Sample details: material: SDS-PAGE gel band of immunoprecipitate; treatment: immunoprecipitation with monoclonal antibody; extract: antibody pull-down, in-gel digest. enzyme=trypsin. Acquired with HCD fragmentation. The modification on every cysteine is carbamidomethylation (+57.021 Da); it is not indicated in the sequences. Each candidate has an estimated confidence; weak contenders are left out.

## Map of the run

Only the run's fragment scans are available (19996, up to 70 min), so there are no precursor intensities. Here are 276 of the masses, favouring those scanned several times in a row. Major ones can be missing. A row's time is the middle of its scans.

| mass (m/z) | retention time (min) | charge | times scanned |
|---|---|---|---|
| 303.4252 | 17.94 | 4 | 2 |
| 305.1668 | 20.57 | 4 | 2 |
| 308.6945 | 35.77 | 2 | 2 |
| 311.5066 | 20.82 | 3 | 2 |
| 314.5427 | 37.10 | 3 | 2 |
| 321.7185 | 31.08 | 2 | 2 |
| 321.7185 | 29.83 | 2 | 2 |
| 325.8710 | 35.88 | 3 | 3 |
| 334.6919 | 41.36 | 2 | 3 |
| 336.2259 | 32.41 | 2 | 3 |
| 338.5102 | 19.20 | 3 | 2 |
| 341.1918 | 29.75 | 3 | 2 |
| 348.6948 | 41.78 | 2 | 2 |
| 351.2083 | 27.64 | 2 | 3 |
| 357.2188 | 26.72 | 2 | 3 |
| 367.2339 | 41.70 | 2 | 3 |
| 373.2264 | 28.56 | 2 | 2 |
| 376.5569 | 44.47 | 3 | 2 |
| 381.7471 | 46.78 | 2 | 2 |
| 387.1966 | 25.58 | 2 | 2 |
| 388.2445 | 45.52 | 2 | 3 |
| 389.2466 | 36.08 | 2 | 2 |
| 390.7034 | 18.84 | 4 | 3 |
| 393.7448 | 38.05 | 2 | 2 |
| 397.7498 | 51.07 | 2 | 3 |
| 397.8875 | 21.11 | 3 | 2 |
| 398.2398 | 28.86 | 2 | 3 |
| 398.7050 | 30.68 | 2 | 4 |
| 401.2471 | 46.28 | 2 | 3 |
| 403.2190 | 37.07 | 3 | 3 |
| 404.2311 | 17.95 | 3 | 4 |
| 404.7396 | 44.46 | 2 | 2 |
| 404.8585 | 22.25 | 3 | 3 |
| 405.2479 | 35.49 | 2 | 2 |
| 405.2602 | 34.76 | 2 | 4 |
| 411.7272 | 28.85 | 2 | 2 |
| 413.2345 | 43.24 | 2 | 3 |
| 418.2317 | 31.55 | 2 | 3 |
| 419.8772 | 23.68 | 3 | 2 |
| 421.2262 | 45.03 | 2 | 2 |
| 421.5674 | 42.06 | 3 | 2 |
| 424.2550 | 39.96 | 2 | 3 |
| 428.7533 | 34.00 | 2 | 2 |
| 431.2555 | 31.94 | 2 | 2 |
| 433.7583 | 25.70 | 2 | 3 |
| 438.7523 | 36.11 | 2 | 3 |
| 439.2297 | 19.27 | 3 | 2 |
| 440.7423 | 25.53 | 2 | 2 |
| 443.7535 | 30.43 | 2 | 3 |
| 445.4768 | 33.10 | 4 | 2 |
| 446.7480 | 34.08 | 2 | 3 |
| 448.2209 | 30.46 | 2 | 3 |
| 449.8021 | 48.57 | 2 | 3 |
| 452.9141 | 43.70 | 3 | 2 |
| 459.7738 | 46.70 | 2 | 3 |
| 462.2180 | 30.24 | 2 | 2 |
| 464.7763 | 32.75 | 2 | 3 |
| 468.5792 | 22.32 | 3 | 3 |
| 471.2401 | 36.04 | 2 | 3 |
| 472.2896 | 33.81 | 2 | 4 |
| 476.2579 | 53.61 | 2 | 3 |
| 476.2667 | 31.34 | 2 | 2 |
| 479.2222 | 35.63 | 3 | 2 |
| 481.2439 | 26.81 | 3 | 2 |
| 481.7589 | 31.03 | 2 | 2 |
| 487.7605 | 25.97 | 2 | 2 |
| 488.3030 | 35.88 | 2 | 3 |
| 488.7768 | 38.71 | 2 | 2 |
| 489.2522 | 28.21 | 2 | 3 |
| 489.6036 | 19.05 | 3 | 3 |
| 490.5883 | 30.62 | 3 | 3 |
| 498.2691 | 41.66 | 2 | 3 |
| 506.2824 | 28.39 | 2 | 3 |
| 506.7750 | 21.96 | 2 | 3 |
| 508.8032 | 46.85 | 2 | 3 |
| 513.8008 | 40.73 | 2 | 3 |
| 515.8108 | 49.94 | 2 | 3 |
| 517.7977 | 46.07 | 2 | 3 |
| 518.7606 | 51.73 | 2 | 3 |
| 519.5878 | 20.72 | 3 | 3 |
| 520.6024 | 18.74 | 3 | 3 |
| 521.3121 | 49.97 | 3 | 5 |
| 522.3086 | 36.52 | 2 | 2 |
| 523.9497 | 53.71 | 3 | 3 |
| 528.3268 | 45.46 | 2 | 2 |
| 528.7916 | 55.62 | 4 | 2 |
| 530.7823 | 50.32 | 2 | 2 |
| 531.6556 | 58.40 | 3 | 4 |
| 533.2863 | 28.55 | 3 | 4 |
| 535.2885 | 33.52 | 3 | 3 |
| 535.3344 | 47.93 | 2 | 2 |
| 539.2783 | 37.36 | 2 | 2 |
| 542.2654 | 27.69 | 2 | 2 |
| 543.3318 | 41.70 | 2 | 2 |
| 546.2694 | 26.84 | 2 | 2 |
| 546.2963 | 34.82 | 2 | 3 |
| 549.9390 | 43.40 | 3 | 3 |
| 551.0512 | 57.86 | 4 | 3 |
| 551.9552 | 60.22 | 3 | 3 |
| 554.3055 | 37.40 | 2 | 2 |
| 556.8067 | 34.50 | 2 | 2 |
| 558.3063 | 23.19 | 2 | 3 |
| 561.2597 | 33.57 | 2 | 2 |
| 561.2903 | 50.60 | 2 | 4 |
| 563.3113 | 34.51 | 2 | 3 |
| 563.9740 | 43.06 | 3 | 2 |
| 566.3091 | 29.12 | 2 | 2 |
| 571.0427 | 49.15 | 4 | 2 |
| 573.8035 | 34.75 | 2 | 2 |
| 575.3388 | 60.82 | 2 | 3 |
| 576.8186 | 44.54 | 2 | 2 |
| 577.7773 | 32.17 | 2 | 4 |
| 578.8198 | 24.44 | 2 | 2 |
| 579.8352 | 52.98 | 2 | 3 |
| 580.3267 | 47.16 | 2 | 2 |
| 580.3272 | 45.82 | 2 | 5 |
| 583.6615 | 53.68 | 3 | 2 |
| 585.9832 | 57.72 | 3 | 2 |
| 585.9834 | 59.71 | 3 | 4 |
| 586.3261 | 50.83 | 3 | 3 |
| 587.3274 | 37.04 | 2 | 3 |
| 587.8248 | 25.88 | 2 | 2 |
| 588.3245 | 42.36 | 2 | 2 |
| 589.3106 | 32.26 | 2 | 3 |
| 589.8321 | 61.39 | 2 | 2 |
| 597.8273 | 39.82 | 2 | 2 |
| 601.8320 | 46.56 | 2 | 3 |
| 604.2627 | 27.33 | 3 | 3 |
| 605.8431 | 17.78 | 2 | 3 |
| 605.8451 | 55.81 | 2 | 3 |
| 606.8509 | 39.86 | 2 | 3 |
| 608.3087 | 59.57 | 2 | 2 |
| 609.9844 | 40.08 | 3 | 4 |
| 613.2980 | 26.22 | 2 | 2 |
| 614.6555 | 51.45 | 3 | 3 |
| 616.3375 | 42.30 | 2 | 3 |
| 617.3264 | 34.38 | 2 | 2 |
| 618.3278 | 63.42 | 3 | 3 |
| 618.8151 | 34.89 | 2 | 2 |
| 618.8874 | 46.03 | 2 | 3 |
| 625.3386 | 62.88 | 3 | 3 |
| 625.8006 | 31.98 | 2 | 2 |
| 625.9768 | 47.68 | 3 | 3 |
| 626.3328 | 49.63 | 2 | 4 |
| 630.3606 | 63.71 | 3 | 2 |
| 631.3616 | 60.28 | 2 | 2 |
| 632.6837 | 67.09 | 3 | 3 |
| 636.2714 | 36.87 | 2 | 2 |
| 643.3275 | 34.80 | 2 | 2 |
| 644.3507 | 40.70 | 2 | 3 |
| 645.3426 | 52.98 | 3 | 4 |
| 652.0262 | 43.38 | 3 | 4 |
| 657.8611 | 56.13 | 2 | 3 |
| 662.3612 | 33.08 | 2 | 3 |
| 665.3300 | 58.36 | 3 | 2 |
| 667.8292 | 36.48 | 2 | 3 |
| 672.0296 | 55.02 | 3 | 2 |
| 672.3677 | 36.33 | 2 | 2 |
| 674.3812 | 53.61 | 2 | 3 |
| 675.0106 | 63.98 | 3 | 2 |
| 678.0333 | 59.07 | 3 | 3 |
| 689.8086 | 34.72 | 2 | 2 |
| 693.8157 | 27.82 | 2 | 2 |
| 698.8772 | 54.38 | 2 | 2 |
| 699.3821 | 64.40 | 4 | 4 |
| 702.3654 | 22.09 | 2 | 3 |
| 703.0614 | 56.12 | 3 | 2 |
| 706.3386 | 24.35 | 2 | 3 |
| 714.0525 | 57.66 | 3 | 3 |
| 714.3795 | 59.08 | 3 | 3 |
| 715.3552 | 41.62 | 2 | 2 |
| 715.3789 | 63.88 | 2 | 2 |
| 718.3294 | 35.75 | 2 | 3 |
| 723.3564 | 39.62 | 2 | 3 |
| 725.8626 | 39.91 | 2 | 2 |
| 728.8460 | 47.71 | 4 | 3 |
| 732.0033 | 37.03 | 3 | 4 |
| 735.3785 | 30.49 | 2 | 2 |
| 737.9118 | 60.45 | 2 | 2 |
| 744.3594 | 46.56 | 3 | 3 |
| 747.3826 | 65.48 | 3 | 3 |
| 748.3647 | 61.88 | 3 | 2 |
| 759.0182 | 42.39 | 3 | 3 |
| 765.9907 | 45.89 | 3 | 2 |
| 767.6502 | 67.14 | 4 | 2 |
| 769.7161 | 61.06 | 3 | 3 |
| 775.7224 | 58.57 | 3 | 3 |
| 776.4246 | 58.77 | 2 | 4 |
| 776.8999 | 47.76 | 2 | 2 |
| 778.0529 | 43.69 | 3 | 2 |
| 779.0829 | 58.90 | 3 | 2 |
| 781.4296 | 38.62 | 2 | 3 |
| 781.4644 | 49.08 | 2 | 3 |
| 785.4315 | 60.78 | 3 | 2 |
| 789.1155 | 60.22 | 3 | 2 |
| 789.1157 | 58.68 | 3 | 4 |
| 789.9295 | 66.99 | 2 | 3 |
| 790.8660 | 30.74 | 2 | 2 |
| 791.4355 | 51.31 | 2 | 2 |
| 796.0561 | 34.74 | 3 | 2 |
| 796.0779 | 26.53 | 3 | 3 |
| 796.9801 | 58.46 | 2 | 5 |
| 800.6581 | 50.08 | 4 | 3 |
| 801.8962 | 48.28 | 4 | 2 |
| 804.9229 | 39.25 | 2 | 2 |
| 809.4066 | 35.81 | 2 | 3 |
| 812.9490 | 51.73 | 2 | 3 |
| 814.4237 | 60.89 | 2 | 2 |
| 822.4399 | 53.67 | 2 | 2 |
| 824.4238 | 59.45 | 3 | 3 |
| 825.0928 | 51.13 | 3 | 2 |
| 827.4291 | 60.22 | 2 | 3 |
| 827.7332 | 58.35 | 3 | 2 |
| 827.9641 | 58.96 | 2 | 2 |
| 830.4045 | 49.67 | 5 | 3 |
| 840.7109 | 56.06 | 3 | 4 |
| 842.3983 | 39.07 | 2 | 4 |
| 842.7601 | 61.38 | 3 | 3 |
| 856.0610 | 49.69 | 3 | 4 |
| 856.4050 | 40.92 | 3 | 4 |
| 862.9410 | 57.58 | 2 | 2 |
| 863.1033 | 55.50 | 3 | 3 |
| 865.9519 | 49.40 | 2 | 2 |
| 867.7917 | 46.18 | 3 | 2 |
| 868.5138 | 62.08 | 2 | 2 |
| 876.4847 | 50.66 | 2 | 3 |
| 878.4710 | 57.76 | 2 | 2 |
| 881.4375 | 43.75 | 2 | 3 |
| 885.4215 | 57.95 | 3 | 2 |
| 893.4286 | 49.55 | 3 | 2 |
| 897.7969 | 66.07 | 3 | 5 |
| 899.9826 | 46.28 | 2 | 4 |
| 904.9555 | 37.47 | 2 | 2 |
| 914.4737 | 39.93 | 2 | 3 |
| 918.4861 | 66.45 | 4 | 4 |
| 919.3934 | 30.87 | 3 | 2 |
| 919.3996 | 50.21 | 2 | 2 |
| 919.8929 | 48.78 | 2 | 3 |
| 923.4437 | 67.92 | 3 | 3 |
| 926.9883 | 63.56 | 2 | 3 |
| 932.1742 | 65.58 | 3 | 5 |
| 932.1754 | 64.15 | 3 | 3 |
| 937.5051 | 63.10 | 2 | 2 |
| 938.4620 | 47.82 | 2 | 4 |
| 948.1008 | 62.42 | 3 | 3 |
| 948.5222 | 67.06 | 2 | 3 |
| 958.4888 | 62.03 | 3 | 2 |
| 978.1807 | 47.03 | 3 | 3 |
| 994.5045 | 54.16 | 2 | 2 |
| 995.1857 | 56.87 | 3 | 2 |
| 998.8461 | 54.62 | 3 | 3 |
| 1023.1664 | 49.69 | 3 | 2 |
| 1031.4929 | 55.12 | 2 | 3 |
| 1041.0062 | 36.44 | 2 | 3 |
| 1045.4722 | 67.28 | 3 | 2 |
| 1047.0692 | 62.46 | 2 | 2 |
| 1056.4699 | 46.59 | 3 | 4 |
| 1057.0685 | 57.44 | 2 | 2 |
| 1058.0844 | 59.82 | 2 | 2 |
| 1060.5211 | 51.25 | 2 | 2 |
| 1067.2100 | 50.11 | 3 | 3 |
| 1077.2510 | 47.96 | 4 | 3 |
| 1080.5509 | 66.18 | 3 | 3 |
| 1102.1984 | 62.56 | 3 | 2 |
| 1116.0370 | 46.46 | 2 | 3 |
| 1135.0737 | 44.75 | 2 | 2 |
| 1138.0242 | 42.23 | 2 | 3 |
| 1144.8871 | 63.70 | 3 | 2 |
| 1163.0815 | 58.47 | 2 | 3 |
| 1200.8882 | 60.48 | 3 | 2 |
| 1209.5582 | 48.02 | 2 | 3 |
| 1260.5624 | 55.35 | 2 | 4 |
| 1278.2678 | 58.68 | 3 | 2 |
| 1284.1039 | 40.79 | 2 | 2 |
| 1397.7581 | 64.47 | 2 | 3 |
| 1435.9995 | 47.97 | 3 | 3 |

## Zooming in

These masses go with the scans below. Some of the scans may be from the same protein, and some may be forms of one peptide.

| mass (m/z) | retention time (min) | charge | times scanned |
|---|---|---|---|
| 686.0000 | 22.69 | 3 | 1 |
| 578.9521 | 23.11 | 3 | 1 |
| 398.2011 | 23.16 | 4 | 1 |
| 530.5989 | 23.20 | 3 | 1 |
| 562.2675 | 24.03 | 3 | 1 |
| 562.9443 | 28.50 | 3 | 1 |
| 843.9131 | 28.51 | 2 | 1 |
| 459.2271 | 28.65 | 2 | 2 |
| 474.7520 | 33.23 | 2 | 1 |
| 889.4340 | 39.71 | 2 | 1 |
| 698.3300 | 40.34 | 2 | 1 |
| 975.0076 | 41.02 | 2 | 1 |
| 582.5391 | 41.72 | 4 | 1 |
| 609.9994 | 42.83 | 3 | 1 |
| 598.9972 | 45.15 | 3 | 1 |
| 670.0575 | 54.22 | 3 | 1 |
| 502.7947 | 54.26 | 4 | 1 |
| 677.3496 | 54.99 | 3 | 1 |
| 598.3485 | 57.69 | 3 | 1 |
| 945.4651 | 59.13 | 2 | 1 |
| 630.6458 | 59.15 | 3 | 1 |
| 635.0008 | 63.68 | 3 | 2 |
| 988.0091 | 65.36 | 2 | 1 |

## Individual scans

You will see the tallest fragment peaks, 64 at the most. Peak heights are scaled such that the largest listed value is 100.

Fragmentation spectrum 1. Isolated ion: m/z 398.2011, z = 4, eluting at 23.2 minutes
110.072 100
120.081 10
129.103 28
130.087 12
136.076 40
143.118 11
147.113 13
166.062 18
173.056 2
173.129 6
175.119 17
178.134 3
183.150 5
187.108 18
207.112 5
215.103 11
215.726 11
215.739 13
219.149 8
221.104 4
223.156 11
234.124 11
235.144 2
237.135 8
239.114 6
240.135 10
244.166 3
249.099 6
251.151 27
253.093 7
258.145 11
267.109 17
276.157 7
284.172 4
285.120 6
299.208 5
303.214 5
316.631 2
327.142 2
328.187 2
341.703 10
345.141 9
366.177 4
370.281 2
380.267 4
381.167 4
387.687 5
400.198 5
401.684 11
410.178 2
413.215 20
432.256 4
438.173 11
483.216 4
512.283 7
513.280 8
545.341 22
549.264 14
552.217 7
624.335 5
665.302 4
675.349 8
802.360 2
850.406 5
Best hit: IHDGQHGGIYVHEK 99%
Source protein: F-box only protein 11 (FBXO11, Q86XK2, Homo sapiens)
Peak assignments:
110.072 H immonium
129.103 y(1)-H2O+
130.087 y(1)-NH3+
136.076 Y immonium
147.113 y(1)+
173.056 internal DG
207.112 y(3)++
223.156 a(2)+
237.135 internal VH
239.114 internal HE-CO
249.099 internal HE-H2O
251.151 b(2)+
253.093 internal HD
258.145 y(2)-H2O+
267.109 internal HE
276.157 y(2)+
366.177 b(3)+
400.198 internal YVH
401.684 b(8)++
413.215 y(3)+
438.173 internal HDGQ
512.283 y(4)+
513.280 internal IYVH
675.349 y(5)+
802.360 b(8)+

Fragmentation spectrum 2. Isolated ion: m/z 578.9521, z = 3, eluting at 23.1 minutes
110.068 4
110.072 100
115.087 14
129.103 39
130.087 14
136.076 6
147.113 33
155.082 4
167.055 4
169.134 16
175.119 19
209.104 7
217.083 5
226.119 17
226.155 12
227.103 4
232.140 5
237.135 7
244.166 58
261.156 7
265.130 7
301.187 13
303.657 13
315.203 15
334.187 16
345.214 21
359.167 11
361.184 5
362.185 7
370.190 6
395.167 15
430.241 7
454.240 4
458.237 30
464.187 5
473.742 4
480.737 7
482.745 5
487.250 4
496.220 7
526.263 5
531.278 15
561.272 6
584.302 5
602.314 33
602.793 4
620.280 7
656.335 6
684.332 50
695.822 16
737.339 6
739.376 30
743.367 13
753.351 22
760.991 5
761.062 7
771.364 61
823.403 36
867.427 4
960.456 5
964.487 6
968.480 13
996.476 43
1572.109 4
Best hit: SRDVPESPQHAADTPK 99%
Source protein: Probable splicing factor YJU2B (YJU2B, P13994, Homo sapiens)
Peak assignments:
110.072 H immonium
129.103 y(1)-H2O+
130.087 y(1)-NH3+
147.113 y(1)+
209.104 internal HA
217.083 internal ES
226.119 internal PQ
226.155 y(2)-H2O+
227.103 internal PE
244.166 y(2)+
345.214 y(3)+
359.167 b(3)+
361.184 y(7)-H2O++
370.190 y(7)++
395.167 internal HAAD
430.241 a(4)+
458.237 b(4)+
473.742 y(9)-H2O++
482.745 y(9)++
526.263 y(10)++
531.278 y(5)+
584.302 y(6)-H2O+
602.314 y(6)+
602.793 b(11)++
620.280 internal PQHAAD
656.335 a(6)+
684.332 b(6)+
695.822 b(13)++
737.339 b(14)-H2O++
739.376 y(7)+
743.367 a(7)+
753.351 b(7)-H2O+
771.364 b(7)+
867.427 y(8)+
964.487 y(9)+
968.480 a(9)+
996.476 b(9)+

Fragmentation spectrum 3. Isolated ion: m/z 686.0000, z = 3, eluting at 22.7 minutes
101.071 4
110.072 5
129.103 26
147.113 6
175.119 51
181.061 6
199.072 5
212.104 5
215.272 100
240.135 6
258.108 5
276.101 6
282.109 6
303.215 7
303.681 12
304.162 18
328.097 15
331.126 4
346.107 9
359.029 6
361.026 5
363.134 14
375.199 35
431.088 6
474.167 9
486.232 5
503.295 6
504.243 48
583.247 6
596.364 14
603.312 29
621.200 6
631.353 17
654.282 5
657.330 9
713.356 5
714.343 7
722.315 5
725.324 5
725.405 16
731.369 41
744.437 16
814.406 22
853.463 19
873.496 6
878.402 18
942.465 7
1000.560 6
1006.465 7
Best hit: STHQEAASENQQLQEAKR as its M+1 isotope 98%
Source protein: Ras-related protein Rab-44 (RAB44, Q7Z6P3, Homo sapiens)
Peak assignments:
101.071 Q immonium
110.072 H immonium
175.119 y(1)+
303.215 y(2)+
503.295 y(4)+
583.247 b(5)+
631.353 y(5)+
654.282 b(6)+
657.330 y(11)-NH3++
725.324 b(7)+
744.437 y(6)+
1000.560 y(8)+

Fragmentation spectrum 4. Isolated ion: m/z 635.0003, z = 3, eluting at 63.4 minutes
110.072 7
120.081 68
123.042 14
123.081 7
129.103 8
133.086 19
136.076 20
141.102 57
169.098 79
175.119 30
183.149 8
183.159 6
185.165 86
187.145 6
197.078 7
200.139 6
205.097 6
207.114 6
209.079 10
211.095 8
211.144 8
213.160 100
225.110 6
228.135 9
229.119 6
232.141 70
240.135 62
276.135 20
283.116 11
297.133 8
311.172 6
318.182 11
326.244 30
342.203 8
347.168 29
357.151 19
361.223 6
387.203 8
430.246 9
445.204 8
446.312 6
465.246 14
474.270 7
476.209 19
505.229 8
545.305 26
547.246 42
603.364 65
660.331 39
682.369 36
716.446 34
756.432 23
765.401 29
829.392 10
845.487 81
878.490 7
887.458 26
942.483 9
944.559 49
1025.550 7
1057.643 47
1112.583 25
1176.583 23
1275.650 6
Best hit: APAAFGLVSFLM(ox)HAGLER 99%
Source protein: Zinc transporter ZIP9 (SLC39A9, Q9NUM3, Homo sapiens)
Peak assignments:
110.072 H immonium
120.081 F immonium
141.102 a(2)+
169.098 b(2)+
175.119 y(1)+
240.135 b(3)+
276.135 internal AFG
311.172 b(4)+
318.182 internal FGL
387.203 internal PAAF
474.270 y(4)+
545.305 y(5)+
682.369 y(6)+
765.401 y(7)-CH4SO+
829.392 y(7)+
878.490 y(8)-CH4SO+
942.483 y(8)+
1025.550 y(9)-CH4SO+
1112.583 y(10)-CH4SO+
1176.583 y(10)+
1275.650 y(11)+

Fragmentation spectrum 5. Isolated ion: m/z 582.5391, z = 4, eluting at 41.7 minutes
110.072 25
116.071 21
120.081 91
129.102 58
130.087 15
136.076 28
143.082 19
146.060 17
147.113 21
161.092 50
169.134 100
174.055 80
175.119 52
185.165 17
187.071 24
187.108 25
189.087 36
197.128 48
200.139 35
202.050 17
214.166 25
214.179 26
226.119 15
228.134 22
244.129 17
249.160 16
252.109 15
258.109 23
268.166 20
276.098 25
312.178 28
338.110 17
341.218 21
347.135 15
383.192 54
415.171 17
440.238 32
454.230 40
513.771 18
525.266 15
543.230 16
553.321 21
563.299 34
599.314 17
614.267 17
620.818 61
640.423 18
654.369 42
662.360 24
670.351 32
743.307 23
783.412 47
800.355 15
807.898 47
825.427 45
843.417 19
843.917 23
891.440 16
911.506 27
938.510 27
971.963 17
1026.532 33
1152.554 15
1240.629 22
Best hit: TSPVADAAGW(diox)VDVDKETLQHR 85%
Source protein: Sulfide:quinone oxidoreductase, mitochondrial (SQOR, Q9Y6N5, Homo sapiens)
Peak assignments:
110.072 H immonium
161.092 a(2)+
175.119 y(1)+
189.087 b(2)+
258.109 internal ADA
268.166 internal PVA
312.178 y(2)+
347.135 internal AGW(diox)
383.192 internal PVAD
440.238 y(3)+
454.230 internal PVADA
513.771 y(8)++
525.266 internal PVADAA
553.321 y(4)+
563.299 y(9)++
620.818 y(10)++
654.369 y(5)+
670.351 y(11)++
783.412 y(6)+
807.898 y(13)++
843.417 y(14)++
843.917 y(14)++ 13C
911.506 y(7)+
971.963 y(17)++
1026.532 y(8)+
1240.629 y(10)+

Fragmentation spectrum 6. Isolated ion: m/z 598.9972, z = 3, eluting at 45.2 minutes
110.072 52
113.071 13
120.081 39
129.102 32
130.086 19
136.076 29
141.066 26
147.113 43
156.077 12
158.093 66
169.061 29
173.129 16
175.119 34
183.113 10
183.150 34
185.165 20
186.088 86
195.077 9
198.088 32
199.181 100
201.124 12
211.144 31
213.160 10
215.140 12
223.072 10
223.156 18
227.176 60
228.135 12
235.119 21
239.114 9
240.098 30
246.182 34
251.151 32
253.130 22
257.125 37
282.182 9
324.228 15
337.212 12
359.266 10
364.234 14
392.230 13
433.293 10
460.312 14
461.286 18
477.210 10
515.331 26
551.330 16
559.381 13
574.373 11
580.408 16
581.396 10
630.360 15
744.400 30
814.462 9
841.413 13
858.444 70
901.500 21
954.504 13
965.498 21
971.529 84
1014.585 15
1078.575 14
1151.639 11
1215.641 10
Best hit: NAAPILHLSGM(ox)DVTIVK 99%
Source protein: Acylglycerol kinase, mitochondrial (AGK, Q53H12, Homo sapiens)
Peak assignments:
110.072 H immonium
129.102 y(1)-H2O+
130.086 y(1)-NH3+
147.113 y(1)+
158.093 a(2)+
169.061 b(2)-NH3+
186.088 b(2)+
239.114 b(3)-H2O+
240.098 b(3)-NH3+
246.182 y(2)+
257.125 b(3)+
282.182 internal API
324.228 internal PIL
359.266 y(3)+
364.234 internal ILH
460.312 y(4)+
461.286 internal PILH
559.381 y(5)+
574.373 internal PILHL
814.462 y(8)-CH4SO+
901.500 y(9)-CH4SO+
965.498 y(9)+
1014.585 y(10)-CH4SO+
1078.575 y(10)+
1151.639 y(11)-CH4SO+
1215.641 y(11)+

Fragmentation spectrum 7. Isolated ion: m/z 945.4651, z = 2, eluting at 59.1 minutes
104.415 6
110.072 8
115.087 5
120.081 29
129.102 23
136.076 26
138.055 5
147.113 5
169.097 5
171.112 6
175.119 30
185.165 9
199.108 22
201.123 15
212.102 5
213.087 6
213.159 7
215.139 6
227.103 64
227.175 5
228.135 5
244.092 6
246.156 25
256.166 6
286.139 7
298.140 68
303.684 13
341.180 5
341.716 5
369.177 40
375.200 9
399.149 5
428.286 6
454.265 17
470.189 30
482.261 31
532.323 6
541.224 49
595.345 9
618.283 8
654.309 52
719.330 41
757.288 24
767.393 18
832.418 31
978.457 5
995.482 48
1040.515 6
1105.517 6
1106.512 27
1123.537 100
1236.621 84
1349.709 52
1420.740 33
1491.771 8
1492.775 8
Best hit: GDPEAALIQYLTNEEAR 99%
Source protein: RNA-binding protein 27 (RBM27, Q9P2N5, Homo sapiens)
Peak assignments:
136.076 Y immonium
175.119 y(1)+
199.108 internal PE-CO
213.087 internal DP
215.139 internal LT
227.103 internal PE
227.175 internal LI
244.092 internal NE
246.156 y(2)+
256.166 internal AAL
298.140 internal PEA
369.177 internal PEAA
375.200 y(3)+
399.149 b(4)+
470.189 b(5)+
482.261 internal PEAAL
541.224 b(6)+
595.345 internal PEAALI
618.283 y(5)+
654.309 b(7)+
719.330 y(6)+
767.393 b(8)+
832.418 y(7)+
978.457 y(8)-NH3+
995.482 y(8)+
1040.515 b(10)-H2O+
1105.517 y(9)-H2O+
1106.512 y(9)-NH3+
1123.537 y(9)+
1236.621 y(10)+
1349.709 y(11)+
1420.740 y(12)+
1491.771 y(13)+
1492.775 y(13)+ 13C

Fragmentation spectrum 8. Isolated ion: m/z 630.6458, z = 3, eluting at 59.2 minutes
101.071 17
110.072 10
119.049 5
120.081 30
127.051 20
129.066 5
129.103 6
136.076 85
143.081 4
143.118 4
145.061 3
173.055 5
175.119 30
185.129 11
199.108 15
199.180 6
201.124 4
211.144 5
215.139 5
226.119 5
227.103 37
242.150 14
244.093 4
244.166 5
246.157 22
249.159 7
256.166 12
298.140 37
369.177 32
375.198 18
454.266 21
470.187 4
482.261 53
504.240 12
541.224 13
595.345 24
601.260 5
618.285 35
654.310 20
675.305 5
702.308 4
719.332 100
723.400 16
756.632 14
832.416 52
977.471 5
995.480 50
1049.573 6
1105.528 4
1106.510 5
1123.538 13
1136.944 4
The same neutral mass as scan 7, in a different charge state and at about the same time. Recurring here: scan 7's y(1)+, y(2)+, y(3)+, y(5)+, y(6)+, y(7)+, y(8)+ and y(9)+.
Best hit: GDPEAALIQYLTNEEAR 99%
Source protein: RNA-binding protein 27 (RBM27, Q9P2N5, Homo sapiens)
Peak assignments:
101.071 Q immonium
136.076 Y immonium
143.081 internal AA
145.061 a(2)+
173.055 b(2)+
175.119 y(1)+
185.129 internal AL
199.108 internal PE-CO
215.139 internal LT
227.103 internal PE
242.150 internal IQ
244.093 internal NE
246.157 y(2)+
256.166 internal AAL
298.140 internal PEA
369.177 internal PEAA
375.198 y(3)+
470.187 b(5)+
482.261 internal PEAAL
504.240 y(4)+
541.224 b(6)+
595.345 internal PEAALI
601.260 y(5)-NH3+
618.285 y(5)+
654.310 b(7)+
702.308 y(6)-NH3+
719.332 y(6)+
832.416 y(7)+
977.471 y(8)-H2O+
995.480 y(8)+
1105.528 y(9)-H2O+
1106.510 y(9)-NH3+
1123.538 y(9)+

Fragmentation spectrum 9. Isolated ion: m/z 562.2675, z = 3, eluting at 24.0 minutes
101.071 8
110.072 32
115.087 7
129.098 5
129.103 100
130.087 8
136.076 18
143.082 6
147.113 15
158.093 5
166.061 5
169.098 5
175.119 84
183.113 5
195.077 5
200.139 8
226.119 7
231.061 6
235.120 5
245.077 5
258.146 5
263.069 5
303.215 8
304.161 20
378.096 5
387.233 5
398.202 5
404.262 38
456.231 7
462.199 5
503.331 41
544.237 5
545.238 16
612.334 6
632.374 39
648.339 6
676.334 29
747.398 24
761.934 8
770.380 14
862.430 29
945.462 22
Best hit: KGM(ox)ETIM(ox)DDEVTKR 99%
Source protein: Glycerol-3-phosphate acyltransferase 4 (GPAT4, Q86UL3, Homo sapiens)
Peak assignments:
158.093 y(1)-NH3+
169.098 b(2)-NH3+
175.119 y(1)+
231.061 internal DD
245.077 internal DE
263.069 internal M(ox)D
303.215 y(2)+
378.096 internal M(ox)DD
387.233 y(3)-NH3+
398.202 b(4)-CH4SO+
404.262 y(3)+
462.199 b(4)+
503.331 y(4)+
545.238 b(5)-H2O+
612.334 b(6)-CH4SO+
632.374 y(5)+
648.339 a(6)+
676.334 b(6)+
747.398 y(6)+
862.430 y(7)+
945.462 y(8)-CH4SO+

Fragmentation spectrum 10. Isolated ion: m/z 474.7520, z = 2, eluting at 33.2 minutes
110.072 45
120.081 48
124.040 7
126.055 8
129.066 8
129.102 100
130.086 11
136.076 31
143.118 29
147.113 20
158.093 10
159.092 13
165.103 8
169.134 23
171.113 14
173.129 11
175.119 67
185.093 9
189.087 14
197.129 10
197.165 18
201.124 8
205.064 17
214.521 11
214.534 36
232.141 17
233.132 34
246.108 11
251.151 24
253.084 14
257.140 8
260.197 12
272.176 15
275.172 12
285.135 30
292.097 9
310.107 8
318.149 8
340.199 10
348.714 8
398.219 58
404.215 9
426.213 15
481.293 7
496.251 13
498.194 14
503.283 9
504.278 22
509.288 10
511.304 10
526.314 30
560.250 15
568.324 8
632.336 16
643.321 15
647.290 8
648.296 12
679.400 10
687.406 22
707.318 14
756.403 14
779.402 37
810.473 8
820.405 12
Best hit: KLFHLGM(ox)S 99%
Source protein: Sulfide:quinone oxidoreductase, mitochondrial (SQOR, Q9Y6N5, Homo sapiens)
Peak assignments:
110.072 H immonium
120.081 F immonium
189.087 y(2)-CH4SO+
246.108 y(3)-CH4SO+
253.084 y(2)+
292.097 y(3)-H2O+
310.107 y(3)+
340.199 b(6)-NH3++
348.714 b(6)++
496.251 y(5)-CH4SO+
509.288 b(4)-NH3+
526.314 b(4)+
560.250 y(5)+
643.321 y(6)-CH4SO+
679.400 b(6)-NH3+
707.318 y(6)+
756.403 y(7)-CH4SO+
820.405 y(7)+

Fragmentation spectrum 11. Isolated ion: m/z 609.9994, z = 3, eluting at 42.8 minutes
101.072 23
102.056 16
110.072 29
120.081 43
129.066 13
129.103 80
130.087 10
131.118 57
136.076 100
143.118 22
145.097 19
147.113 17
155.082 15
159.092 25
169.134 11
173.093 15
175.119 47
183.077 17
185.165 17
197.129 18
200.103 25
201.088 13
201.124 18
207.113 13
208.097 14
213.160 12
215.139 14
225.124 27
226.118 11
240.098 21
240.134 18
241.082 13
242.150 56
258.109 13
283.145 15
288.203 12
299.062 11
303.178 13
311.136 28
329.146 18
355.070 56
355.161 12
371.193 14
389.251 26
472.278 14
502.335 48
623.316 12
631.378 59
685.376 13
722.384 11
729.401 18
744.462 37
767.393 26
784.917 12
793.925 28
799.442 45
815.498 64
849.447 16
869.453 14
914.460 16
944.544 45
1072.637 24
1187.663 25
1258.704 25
Best hit: LQEAQADKEALELTLR 99%
Source protein: Ras-related protein Rab-44 (RAB44, Q7Z6P3, Homo sapiens)
Peak assignments:
101.072 Q immonium
102.056 E immonium
175.119 y(1)+
225.124 b(2)-NH3+
242.150 b(2)+
288.203 y(2)+
311.136 internal QEA-H2O
329.146 internal QEA
371.193 b(3)+
389.251 y(3)+
502.335 y(4)+
623.316 b(6)-H2O+
631.378 y(5)+
685.376 y(12)-NH3++
729.401 y(13)++
744.462 y(6)+
784.917 y(14)-H2O++
793.925 y(14)++
815.498 y(7)+
849.447 y(15)-NH3++
944.544 y(8)+
1072.637 y(9)+
1187.663 y(10)+
1258.704 y(11)+

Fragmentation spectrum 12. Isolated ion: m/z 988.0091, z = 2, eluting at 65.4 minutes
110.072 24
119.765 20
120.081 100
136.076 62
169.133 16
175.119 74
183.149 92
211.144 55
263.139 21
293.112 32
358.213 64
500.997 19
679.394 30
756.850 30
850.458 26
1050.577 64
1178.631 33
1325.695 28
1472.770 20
Best hit: YEPIFFQSIGNPFIFR 99%
Source protein: SET domain-containing protein 9 (SETD9, Q8NE22, Homo sapiens)
Peak assignments:
120.081 F immonium
136.076 Y immonium
175.119 y(1)+
183.149 internal PI-CO
211.144 internal PI
293.112 b(2)+
358.213 internal PIF
679.394 y(5)+
850.458 y(7)+
1050.577 y(9)+
1178.631 y(10)+
1325.695 y(11)+
1472.770 y(12)+

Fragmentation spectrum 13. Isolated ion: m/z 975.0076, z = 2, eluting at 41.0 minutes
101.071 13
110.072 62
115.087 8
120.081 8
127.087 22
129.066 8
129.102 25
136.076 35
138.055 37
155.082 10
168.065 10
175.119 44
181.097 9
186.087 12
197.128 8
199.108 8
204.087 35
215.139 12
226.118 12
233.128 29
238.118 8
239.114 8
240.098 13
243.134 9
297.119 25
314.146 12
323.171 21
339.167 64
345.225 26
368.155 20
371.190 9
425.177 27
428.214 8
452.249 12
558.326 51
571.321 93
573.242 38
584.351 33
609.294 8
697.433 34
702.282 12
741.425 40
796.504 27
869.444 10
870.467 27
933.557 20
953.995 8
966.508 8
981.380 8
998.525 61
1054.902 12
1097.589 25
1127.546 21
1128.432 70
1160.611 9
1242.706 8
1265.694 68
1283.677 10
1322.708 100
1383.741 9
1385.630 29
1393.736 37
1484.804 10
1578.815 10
Best hit: LEQGQAGPAVQEGLPEGLR 99%
Source protein: Ras-related protein Rab-44 (RAB44, Q7Z6P3, Homo sapiens)
Peak assignments:
101.071 Q immonium
175.119 y(1)+
215.139 a(2)+
226.118 internal AGP
243.134 b(2)+
314.146 internal QGQ
345.225 y(3)+
371.190 b(3)+
428.214 b(4)+
571.321 y(5)+
609.294 b(6)-H2O+
741.425 y(7)+
870.467 y(8)+
966.508 p-NH3++
998.525 y(9)+
1097.589 y(10)+
1265.694 y(12)+
1322.708 y(13)+
1393.736 y(14)+
1578.815 y(16)+

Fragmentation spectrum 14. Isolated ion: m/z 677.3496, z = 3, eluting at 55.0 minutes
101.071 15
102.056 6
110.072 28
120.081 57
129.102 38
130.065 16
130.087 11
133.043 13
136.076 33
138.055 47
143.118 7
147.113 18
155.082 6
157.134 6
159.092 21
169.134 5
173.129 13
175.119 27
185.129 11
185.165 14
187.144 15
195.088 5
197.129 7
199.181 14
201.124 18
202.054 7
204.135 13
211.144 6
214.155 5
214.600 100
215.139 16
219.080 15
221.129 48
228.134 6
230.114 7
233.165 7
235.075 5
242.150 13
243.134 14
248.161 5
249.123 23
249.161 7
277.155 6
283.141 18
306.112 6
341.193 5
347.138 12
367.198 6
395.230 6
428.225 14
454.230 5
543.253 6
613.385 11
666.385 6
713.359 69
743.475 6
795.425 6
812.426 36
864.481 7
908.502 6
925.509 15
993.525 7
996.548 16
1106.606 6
Best hit: AM(ox)QLSWTSLALVGIDSHGK 99%
Source protein: Mediator of RNA polymerase II transcription subunit 16 (MED16, Q9Y2X0, Homo sapiens)
Peak assignments:
101.071 Q immonium
110.072 H immonium
129.102 y(1)-H2O+
130.087 y(1)-NH3+
147.113 y(1)+
155.082 b(2)-CH4SO+
159.092 W immonium
204.135 y(2)+
219.080 b(2)+
283.141 b(3)-CH4SO+
341.193 y(3)+
347.138 b(3)+
428.225 y(4)+
543.253 y(5)+
713.359 y(7)+
812.426 y(8)+
925.509 y(9)+
996.548 y(10)+

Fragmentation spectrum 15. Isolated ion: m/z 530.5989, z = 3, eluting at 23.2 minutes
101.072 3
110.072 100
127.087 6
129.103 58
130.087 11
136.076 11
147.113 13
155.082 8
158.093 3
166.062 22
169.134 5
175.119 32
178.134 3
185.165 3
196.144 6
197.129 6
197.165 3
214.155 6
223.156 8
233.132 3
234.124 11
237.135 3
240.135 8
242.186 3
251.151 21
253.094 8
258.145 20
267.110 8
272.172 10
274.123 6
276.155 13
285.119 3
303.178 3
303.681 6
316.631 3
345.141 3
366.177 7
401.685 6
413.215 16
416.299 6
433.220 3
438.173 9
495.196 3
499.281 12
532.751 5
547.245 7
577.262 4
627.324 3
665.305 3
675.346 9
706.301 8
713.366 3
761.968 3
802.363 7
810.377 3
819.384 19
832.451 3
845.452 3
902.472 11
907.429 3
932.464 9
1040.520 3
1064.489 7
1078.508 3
Same neutral mass as scan 1, in a different charge state and at about the same time. Shared peaks include that scan's b(2)+, b(3)+, b(8)+, b(8)++, y(1)+, y(2)+, y(3)+ and y(5)+.
Best hit: IHDGQHGGIYVHEK 99%
Source protein: F-box only protein 11 (FBXO11, Q86XK2, Homo sapiens)
Peak assignments:
101.072 Q immonium
110.072 H immonium
129.103 y(1)-H2O+
130.087 y(1)-NH3+
136.076 Y immonium
147.113 y(1)+
223.156 a(2)+
237.135 internal VH
251.151 b(2)+
253.094 internal HD
258.145 y(2)-H2O+
267.110 internal HE
276.155 y(2)+
366.177 b(3)+
401.685 b(8)++
413.215 y(3)+
438.173 internal HDGQ
675.346 y(5)+
802.363 b(8)+
845.452 y(7)+
902.472 y(8)+
1078.508 b(10)+
Probably mixed in: KLLEGEESR/2 at m/z 530.79, with y(1)+ 175.119, b(2)+ 242.186, y(5)+ 577.262, y(6)+ 706.301, y(7)+ 819.384, y(8)+ 932.464

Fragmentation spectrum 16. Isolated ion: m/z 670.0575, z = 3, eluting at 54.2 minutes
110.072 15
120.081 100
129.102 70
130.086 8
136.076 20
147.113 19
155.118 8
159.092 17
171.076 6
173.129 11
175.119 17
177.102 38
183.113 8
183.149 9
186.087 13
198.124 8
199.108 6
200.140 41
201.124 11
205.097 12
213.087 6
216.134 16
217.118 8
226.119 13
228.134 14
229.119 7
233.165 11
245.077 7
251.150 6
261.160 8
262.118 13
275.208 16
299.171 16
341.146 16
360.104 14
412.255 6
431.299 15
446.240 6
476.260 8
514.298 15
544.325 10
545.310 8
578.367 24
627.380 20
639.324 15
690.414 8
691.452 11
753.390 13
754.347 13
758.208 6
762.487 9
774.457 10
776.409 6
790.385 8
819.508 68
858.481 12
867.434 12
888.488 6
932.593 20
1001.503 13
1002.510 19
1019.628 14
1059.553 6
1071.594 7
Best hit: SKANIIFNTSLGAIFGVKK 99%
Source protein: Sulfide:quinone oxidoreductase, mitochondrial (SQOR, Q9Y6N5, Homo sapiens)
Peak assignments:
120.081 F immonium
129.102 y(1)-H2O+
130.086 y(1)-NH3+
147.113 y(1)+
173.129 internal SL-CO
177.102 internal FG-CO
183.113 internal SL-H2O
186.087 internal AN
198.124 b(2)-H2O+
199.108 b(2)-NH3+
200.140 internal KA
201.124 internal SL
205.097 internal FG
216.134 b(2)+
228.134 internal NI
233.165 internal IF-CO
261.160 internal IF
262.118 internal FN
275.208 y(2)+
299.171 internal ANI
412.255 internal ANII
431.299 y(4)+
514.298 b(5)+
578.367 y(5)+
627.380 b(6)+
691.452 y(6)+
762.487 y(7)+
774.457 b(7)+
819.508 y(8)+
858.481 b(17)-H2O++
888.488 b(8)+
932.593 y(9)+
1019.628 y(10)+
1059.553 b(10)-NH3+

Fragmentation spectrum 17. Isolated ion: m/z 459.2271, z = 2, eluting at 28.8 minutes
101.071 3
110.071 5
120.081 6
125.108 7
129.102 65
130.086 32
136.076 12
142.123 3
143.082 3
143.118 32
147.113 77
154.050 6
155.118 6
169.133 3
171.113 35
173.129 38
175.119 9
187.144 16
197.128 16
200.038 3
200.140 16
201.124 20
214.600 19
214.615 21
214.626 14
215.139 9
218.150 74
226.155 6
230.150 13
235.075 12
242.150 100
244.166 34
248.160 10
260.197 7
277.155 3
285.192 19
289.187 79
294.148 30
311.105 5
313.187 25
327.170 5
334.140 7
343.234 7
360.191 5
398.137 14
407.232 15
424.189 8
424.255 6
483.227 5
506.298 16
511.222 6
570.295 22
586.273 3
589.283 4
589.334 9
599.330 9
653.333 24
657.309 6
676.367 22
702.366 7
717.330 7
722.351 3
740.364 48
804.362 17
Best hit: LSM(ox)YLM(ox)K 99%
Source protein: Sulfide:quinone oxidoreductase, mitochondrial (SQOR, Q9Y6N5, Homo sapiens) (or a close relative)
Peak assignments:
129.102 y(1)-H2O+
130.086 y(1)-NH3+
136.076 Y immonium
147.113 y(1)+
173.129 a(2)+
201.124 b(2)+
230.150 y(2)-CH4SO+
294.148 y(2)+
343.234 y(3)-CH4SO+
398.137 internal SM(ox)Y
407.232 y(3)+
424.189 internal M(ox)YL
483.227 a(4)+
506.298 y(4)-CH4SO+
511.222 b(4)+
570.295 y(4)+
653.333 y(5)-CH4SO+
717.330 y(5)+
740.364 y(6)-CH4SO+
804.362 y(6)+

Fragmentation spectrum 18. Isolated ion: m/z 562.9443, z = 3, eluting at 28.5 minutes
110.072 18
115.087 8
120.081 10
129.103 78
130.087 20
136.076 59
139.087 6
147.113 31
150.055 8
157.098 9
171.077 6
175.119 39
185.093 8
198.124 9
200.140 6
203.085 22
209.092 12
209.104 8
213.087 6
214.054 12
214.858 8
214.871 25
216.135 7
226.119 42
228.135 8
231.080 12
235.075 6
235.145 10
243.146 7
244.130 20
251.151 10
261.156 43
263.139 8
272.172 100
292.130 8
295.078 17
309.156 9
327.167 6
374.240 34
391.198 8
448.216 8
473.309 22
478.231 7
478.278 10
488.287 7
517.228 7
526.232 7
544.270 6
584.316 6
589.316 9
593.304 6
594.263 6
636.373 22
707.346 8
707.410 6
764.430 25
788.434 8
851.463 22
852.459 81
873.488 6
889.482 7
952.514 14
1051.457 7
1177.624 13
Best hit: M(ox)M(ox)SKPQTSGAYVLNK 99%
Source protein: RNA-binding protein 27 (RBM27, Q9P2N5, Homo sapiens)
Peak assignments:
129.103 y(1)-H2O+
130.087 y(1)-NH3+
136.076 Y immonium
147.113 y(1)+
231.080 b(2)-CH4SO+
243.146 y(2)-H2O+
244.130 y(2)-NH3+
261.156 y(2)+
292.130 internal GAY
295.078 b(2)+
309.156 internal PQT-H2O
327.167 internal PQT
374.240 y(3)+
391.198 internal GAYV
473.309 y(4)+
517.228 b(10)-H2O++
526.232 b(10)++
589.316 y(11)++
636.373 y(5)+
707.410 y(6)+
764.430 y(7)+
851.463 y(8)+
952.514 y(9)+
1051.457 b(10)+
1177.624 y(11)+

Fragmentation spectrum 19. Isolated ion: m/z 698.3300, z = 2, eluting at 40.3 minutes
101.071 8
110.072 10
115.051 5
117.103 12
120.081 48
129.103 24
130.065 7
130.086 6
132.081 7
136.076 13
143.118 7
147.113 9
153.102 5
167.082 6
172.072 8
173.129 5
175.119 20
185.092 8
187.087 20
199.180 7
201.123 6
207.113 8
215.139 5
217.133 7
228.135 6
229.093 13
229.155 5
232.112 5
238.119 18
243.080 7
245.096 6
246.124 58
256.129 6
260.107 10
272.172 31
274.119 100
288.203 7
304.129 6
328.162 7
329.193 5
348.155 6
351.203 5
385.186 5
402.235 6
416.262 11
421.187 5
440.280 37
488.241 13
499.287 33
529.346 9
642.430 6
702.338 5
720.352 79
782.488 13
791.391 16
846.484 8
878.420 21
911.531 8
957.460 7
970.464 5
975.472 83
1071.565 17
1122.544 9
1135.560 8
Best hit: SWFPSAPGSASSSK 90%
Source protein: Probable splicing factor YJU2B (YJU2B, P13994, Homo sapiens)
Peak assignments:
120.081 F immonium
129.103 y(1)-H2O+
130.086 y(1)-NH3+
147.113 y(1)+
167.082 internal PS-H2O
185.092 internal PS
238.119 internal PSA-H2O
246.124 a(2)+
256.129 internal PSA
274.119 b(2)+
421.187 b(3)+
488.241 y(11)++
702.338 y(8)-H2O+
720.352 y(8)+
791.391 y(9)+
878.420 y(10)+
957.460 y(11)-H2O+
975.472 y(11)+
1122.544 y(12)+

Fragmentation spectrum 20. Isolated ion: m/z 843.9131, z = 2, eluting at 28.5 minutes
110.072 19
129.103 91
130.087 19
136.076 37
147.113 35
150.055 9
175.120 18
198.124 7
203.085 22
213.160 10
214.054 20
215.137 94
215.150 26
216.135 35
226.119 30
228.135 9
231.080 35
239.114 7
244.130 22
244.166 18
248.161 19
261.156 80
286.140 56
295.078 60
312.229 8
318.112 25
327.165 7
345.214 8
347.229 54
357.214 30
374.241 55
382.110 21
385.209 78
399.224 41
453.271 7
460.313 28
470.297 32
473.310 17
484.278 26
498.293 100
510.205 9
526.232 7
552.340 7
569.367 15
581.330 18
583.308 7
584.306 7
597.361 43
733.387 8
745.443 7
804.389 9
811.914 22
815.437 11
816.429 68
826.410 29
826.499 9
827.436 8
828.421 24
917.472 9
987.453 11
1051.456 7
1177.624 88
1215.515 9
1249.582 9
Same neutral mass as scan 18, at another charge and at about the same time. The peaks in common include scan 18's b(2)+, b(10)+, b(10)++, y(1)+, y(2)+, y(3)+, y(4)+ and y(11)+.
Best hit: M(ox)M(ox)SKPQTSGAYVLNK 99%
Source protein: RNA-binding protein 27 (RBM27, Q9P2N5, Homo sapiens)
Peak assignments:
129.103 y(1)-H2O+
130.087 y(1)-NH3+
136.076 Y immonium
147.113 y(1)+
231.080 b(2)-CH4SO+
244.130 y(2)-NH3+
261.156 y(2)+
295.078 b(2)+
318.112 b(3)-CH4SO+
327.165 internal PQT
357.214 y(3)-NH3+
374.241 y(3)+
382.110 b(3)+
473.310 y(4)+
510.205 b(4)+
526.232 b(10)++
811.914 p-CH4SO++
987.453 b(10)-CH4SO+
1051.456 b(10)+
1177.624 y(11)+
1249.582 b(12)-CH4SO+

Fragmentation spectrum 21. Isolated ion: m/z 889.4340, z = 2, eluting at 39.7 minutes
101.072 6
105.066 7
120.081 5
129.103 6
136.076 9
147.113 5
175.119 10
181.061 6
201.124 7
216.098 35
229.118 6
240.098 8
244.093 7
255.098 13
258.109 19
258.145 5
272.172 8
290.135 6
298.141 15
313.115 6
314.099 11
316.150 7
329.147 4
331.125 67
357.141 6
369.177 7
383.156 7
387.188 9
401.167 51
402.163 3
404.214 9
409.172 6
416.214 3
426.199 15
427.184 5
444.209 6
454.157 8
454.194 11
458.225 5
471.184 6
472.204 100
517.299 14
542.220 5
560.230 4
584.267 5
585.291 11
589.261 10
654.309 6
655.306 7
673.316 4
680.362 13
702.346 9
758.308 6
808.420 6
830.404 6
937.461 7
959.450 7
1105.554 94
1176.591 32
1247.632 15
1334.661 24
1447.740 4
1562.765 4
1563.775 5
Best hit: SQDLSAAPAEQYLQEK 99%
Source protein: F-box only protein 11 (FBXO11, Q86XK2, Homo sapiens)
Peak assignments:
101.072 Q immonium
129.103 y(1)-H2O+
136.076 Y immonium
147.113 y(1)+
201.124 internal LS
216.098 b(2)+
229.118 internal DL
240.098 internal EQ-H2O
244.093 internal QD
258.109 internal EQ
258.145 y(2)-H2O+
298.141 internal PAE
313.115 b(3)-H2O+
314.099 b(3)-NH3+
316.150 internal DLS
329.147 internal AEQ
331.125 b(3)+
369.177 internal APAE
387.188 y(3)-NH3+
404.214 y(3)+
416.214 a(4)+
426.199 b(4)-H2O+
427.184 b(4)-NH3+
444.209 b(4)+
517.299 y(4)+
584.267 b(6)-H2O+
589.261 internal PAEQY
655.306 b(7)-H2O+
673.316 b(7)+
680.362 y(5)+
702.346 internal PAEQYL
808.420 y(6)+
937.461 y(7)+
1105.554 y(9)+
1176.591 y(10)+
1247.632 y(11)+
1334.661 y(12)+
1447.740 y(13)+
1562.765 y(14)+
1563.775 y(14)+ 13C

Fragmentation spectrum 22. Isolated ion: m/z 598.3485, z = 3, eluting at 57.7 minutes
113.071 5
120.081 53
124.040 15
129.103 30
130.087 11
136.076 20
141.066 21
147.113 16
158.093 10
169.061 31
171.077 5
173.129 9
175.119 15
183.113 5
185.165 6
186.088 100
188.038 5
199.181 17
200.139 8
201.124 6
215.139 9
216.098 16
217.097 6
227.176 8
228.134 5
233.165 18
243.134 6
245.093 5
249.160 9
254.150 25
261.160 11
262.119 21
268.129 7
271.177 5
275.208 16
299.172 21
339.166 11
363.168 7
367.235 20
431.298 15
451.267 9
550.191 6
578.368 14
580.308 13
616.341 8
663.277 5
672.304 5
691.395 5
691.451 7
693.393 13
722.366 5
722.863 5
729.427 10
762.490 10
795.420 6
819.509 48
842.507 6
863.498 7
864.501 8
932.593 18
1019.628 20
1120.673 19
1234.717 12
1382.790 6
Relative to scan 16, the neutral mass is about 215.13 Da lighter. Shared peaks include scan 16's y(2)+, y(4)+, y(5)+, y(6)+, y(7)+, y(8)+, y(9)+ and y(10)+. Shifted by that mass: that scan's b(5)+ to 299.172 (b(3)+ here).
Best hit: ANIIFNTSLGAIFGVKK 99%
Source protein: Sulfide:quinone oxidoreductase, mitochondrial (SQOR, Q9Y6N5, Homo sapiens)
Peak assignments:
120.081 F immonium
129.103 y(1)-H2O+
130.087 y(1)-NH3+
147.113 y(1)+
158.093 a(2)+
169.061 b(2)-NH3+
173.129 internal SL-CO
183.113 internal SL-H2O
186.088 b(2)+
199.181 internal II-CO
200.139 internal NI-CO
201.124 internal SL
216.098 internal NT
227.176 internal II
228.134 internal NI
233.165 internal IF-CO
261.160 internal IF
262.119 internal FN
271.177 a(3)+
275.208 y(2)+
299.172 b(3)+
363.168 internal FNT
431.298 y(4)+
578.368 y(5)+
691.395 y(13)++
691.451 y(6)+
762.490 y(7)+
819.509 y(8)+
932.593 y(9)+
1019.628 y(10)+
1120.673 y(11)+
1234.717 y(12)+

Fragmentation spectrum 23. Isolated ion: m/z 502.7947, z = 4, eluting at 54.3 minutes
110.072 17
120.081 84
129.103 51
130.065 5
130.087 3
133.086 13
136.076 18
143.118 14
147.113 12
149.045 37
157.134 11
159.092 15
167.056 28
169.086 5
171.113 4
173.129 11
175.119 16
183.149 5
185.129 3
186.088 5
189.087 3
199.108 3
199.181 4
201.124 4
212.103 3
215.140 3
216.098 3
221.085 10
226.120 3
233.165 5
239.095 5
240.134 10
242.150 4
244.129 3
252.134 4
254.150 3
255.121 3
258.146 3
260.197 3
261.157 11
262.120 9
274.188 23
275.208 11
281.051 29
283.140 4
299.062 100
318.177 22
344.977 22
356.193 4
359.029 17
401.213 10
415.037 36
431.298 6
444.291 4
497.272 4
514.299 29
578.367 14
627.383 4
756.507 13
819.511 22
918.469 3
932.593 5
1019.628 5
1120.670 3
The same neutral mass as scan 16, in a different charge state and at about the same time. Recurring here: scan 16's b(6)+, y(1)+, y(2)+, y(4)+, y(5)+, y(8)+, y(9)+ and y(10)+.
Best hit: SKANIIFNTSLGAIFGVKK 99%
Source protein: Sulfide:quinone oxidoreductase, mitochondrial (SQOR, Q9Y6N5, Homo sapiens)
Peak assignments:
120.081 F immonium
129.103 y(1)-H2O+
130.087 y(1)-NH3+
147.113 y(1)+
199.108 b(2)-NH3+
240.134 internal SLG-H2O
242.150 internal LGA
258.146 internal SLG
275.208 y(2)+
401.213 b(4)+
431.298 y(4)+
497.272 b(5)-NH3+
514.299 b(5)+
578.367 y(5)+
627.383 b(6)+
819.511 y(8)+
932.593 y(9)+
1019.628 y(10)+
1120.670 y(11)+

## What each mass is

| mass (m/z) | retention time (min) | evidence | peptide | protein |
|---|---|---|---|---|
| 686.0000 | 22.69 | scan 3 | STHQEAASENQQLQEAKR as its M+1 isotope | RAB44 |
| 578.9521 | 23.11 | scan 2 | SRDVPESPQHAADTPK | YJU2B |
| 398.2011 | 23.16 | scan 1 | IHDGQHGGIYVHEK | FBXO11 |
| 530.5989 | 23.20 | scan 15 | IHDGQHGGIYVHEK | FBXO11 |
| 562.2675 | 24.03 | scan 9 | KGM(ox)ETIM(ox)DDEVTKR | GPAT4 |
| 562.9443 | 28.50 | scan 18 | M(ox)M(ox)SKPQTSGAYVLNK | RBM27 |
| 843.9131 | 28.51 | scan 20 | M(ox)M(ox)SKPQTSGAYVLNK | RBM27 |
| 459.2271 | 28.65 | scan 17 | LSM(ox)YLM(ox)K | SQOR (or a close relative) |
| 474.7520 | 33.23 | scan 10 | KLFHLGM(ox)S | SQOR |
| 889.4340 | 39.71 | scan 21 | SQDLSAAPAEQYLQEK | FBXO11 |
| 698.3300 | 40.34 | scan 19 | SWFPSAPGSASSSK | YJU2B |
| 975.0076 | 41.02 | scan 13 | LEQGQAGPAVQEGLPEGLR | RAB44 |
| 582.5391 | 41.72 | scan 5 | TSPVADAAGW(diox)VDVDKETLQHR | SQOR |
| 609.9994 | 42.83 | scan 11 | LQEAQADKEALELTLR | RAB44 |
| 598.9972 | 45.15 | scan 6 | NAAPILHLSGM(ox)DVTIVK | AGK |
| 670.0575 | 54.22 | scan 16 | SKANIIFNTSLGAIFGVKK | SQOR |
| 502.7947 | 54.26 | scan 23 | SKANIIFNTSLGAIFGVKK | SQOR |
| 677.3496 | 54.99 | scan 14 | AM(ox)QLSWTSLALVGIDSHGK | MED16 |
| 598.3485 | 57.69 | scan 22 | ANIIFNTSLGAIFGVKK | SQOR |
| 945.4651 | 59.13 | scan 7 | GDPEAALIQYLTNEEAR | RBM27 |
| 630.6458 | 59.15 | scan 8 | GDPEAALIQYLTNEEAR | RBM27 |
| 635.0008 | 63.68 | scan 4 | APAAFGLVSFLM(ox)HAGLER | SLC39A9 |
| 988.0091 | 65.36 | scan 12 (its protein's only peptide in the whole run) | YEPIFFQSIGNPFIFR | SETD9 (rests on one peptide) |

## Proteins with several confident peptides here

- Scans 1, 15 and 21: 2 peptides of F-box only protein 11 (FBXO11, Q86XK2, Homo sapiens). These scans cover residues 143-158 and 589-602 of its 927 residues.
- Scans 2 and 19: 2 peptides of Probable splicing factor YJU2B (YJU2B, P13994, Homo sapiens). These scans cover residues 254-267 and 300-315 of its 396 residues.
- Scans 3, 11 and 13: 3 peptides of Ras-related protein Rab-44 (RAB44, Q7Z6P3, Homo sapiens). These scans cover residues 198-213, 286-303 and 632-650 of its 1021 residues.
- Scans 5, 10, 16, 17, 22 and 23: 5 peptides of Sulfide:quinone oxidoreductase, mitochondrial (SQOR, Q9Y6N5, Homo sapiens). These scans cover residues 223-241, 306-326, 412-418 and 443-450 of its 450 residues. 1 of the peptides could also come from a close relative.
- Scans 7, 8, 18 and 20: 2 peptides of RNA-binding protein 27 (RBM27, Q9P2N5, Homo sapiens). These scans cover residues 636-652 and 731-745 of its 1060 residues.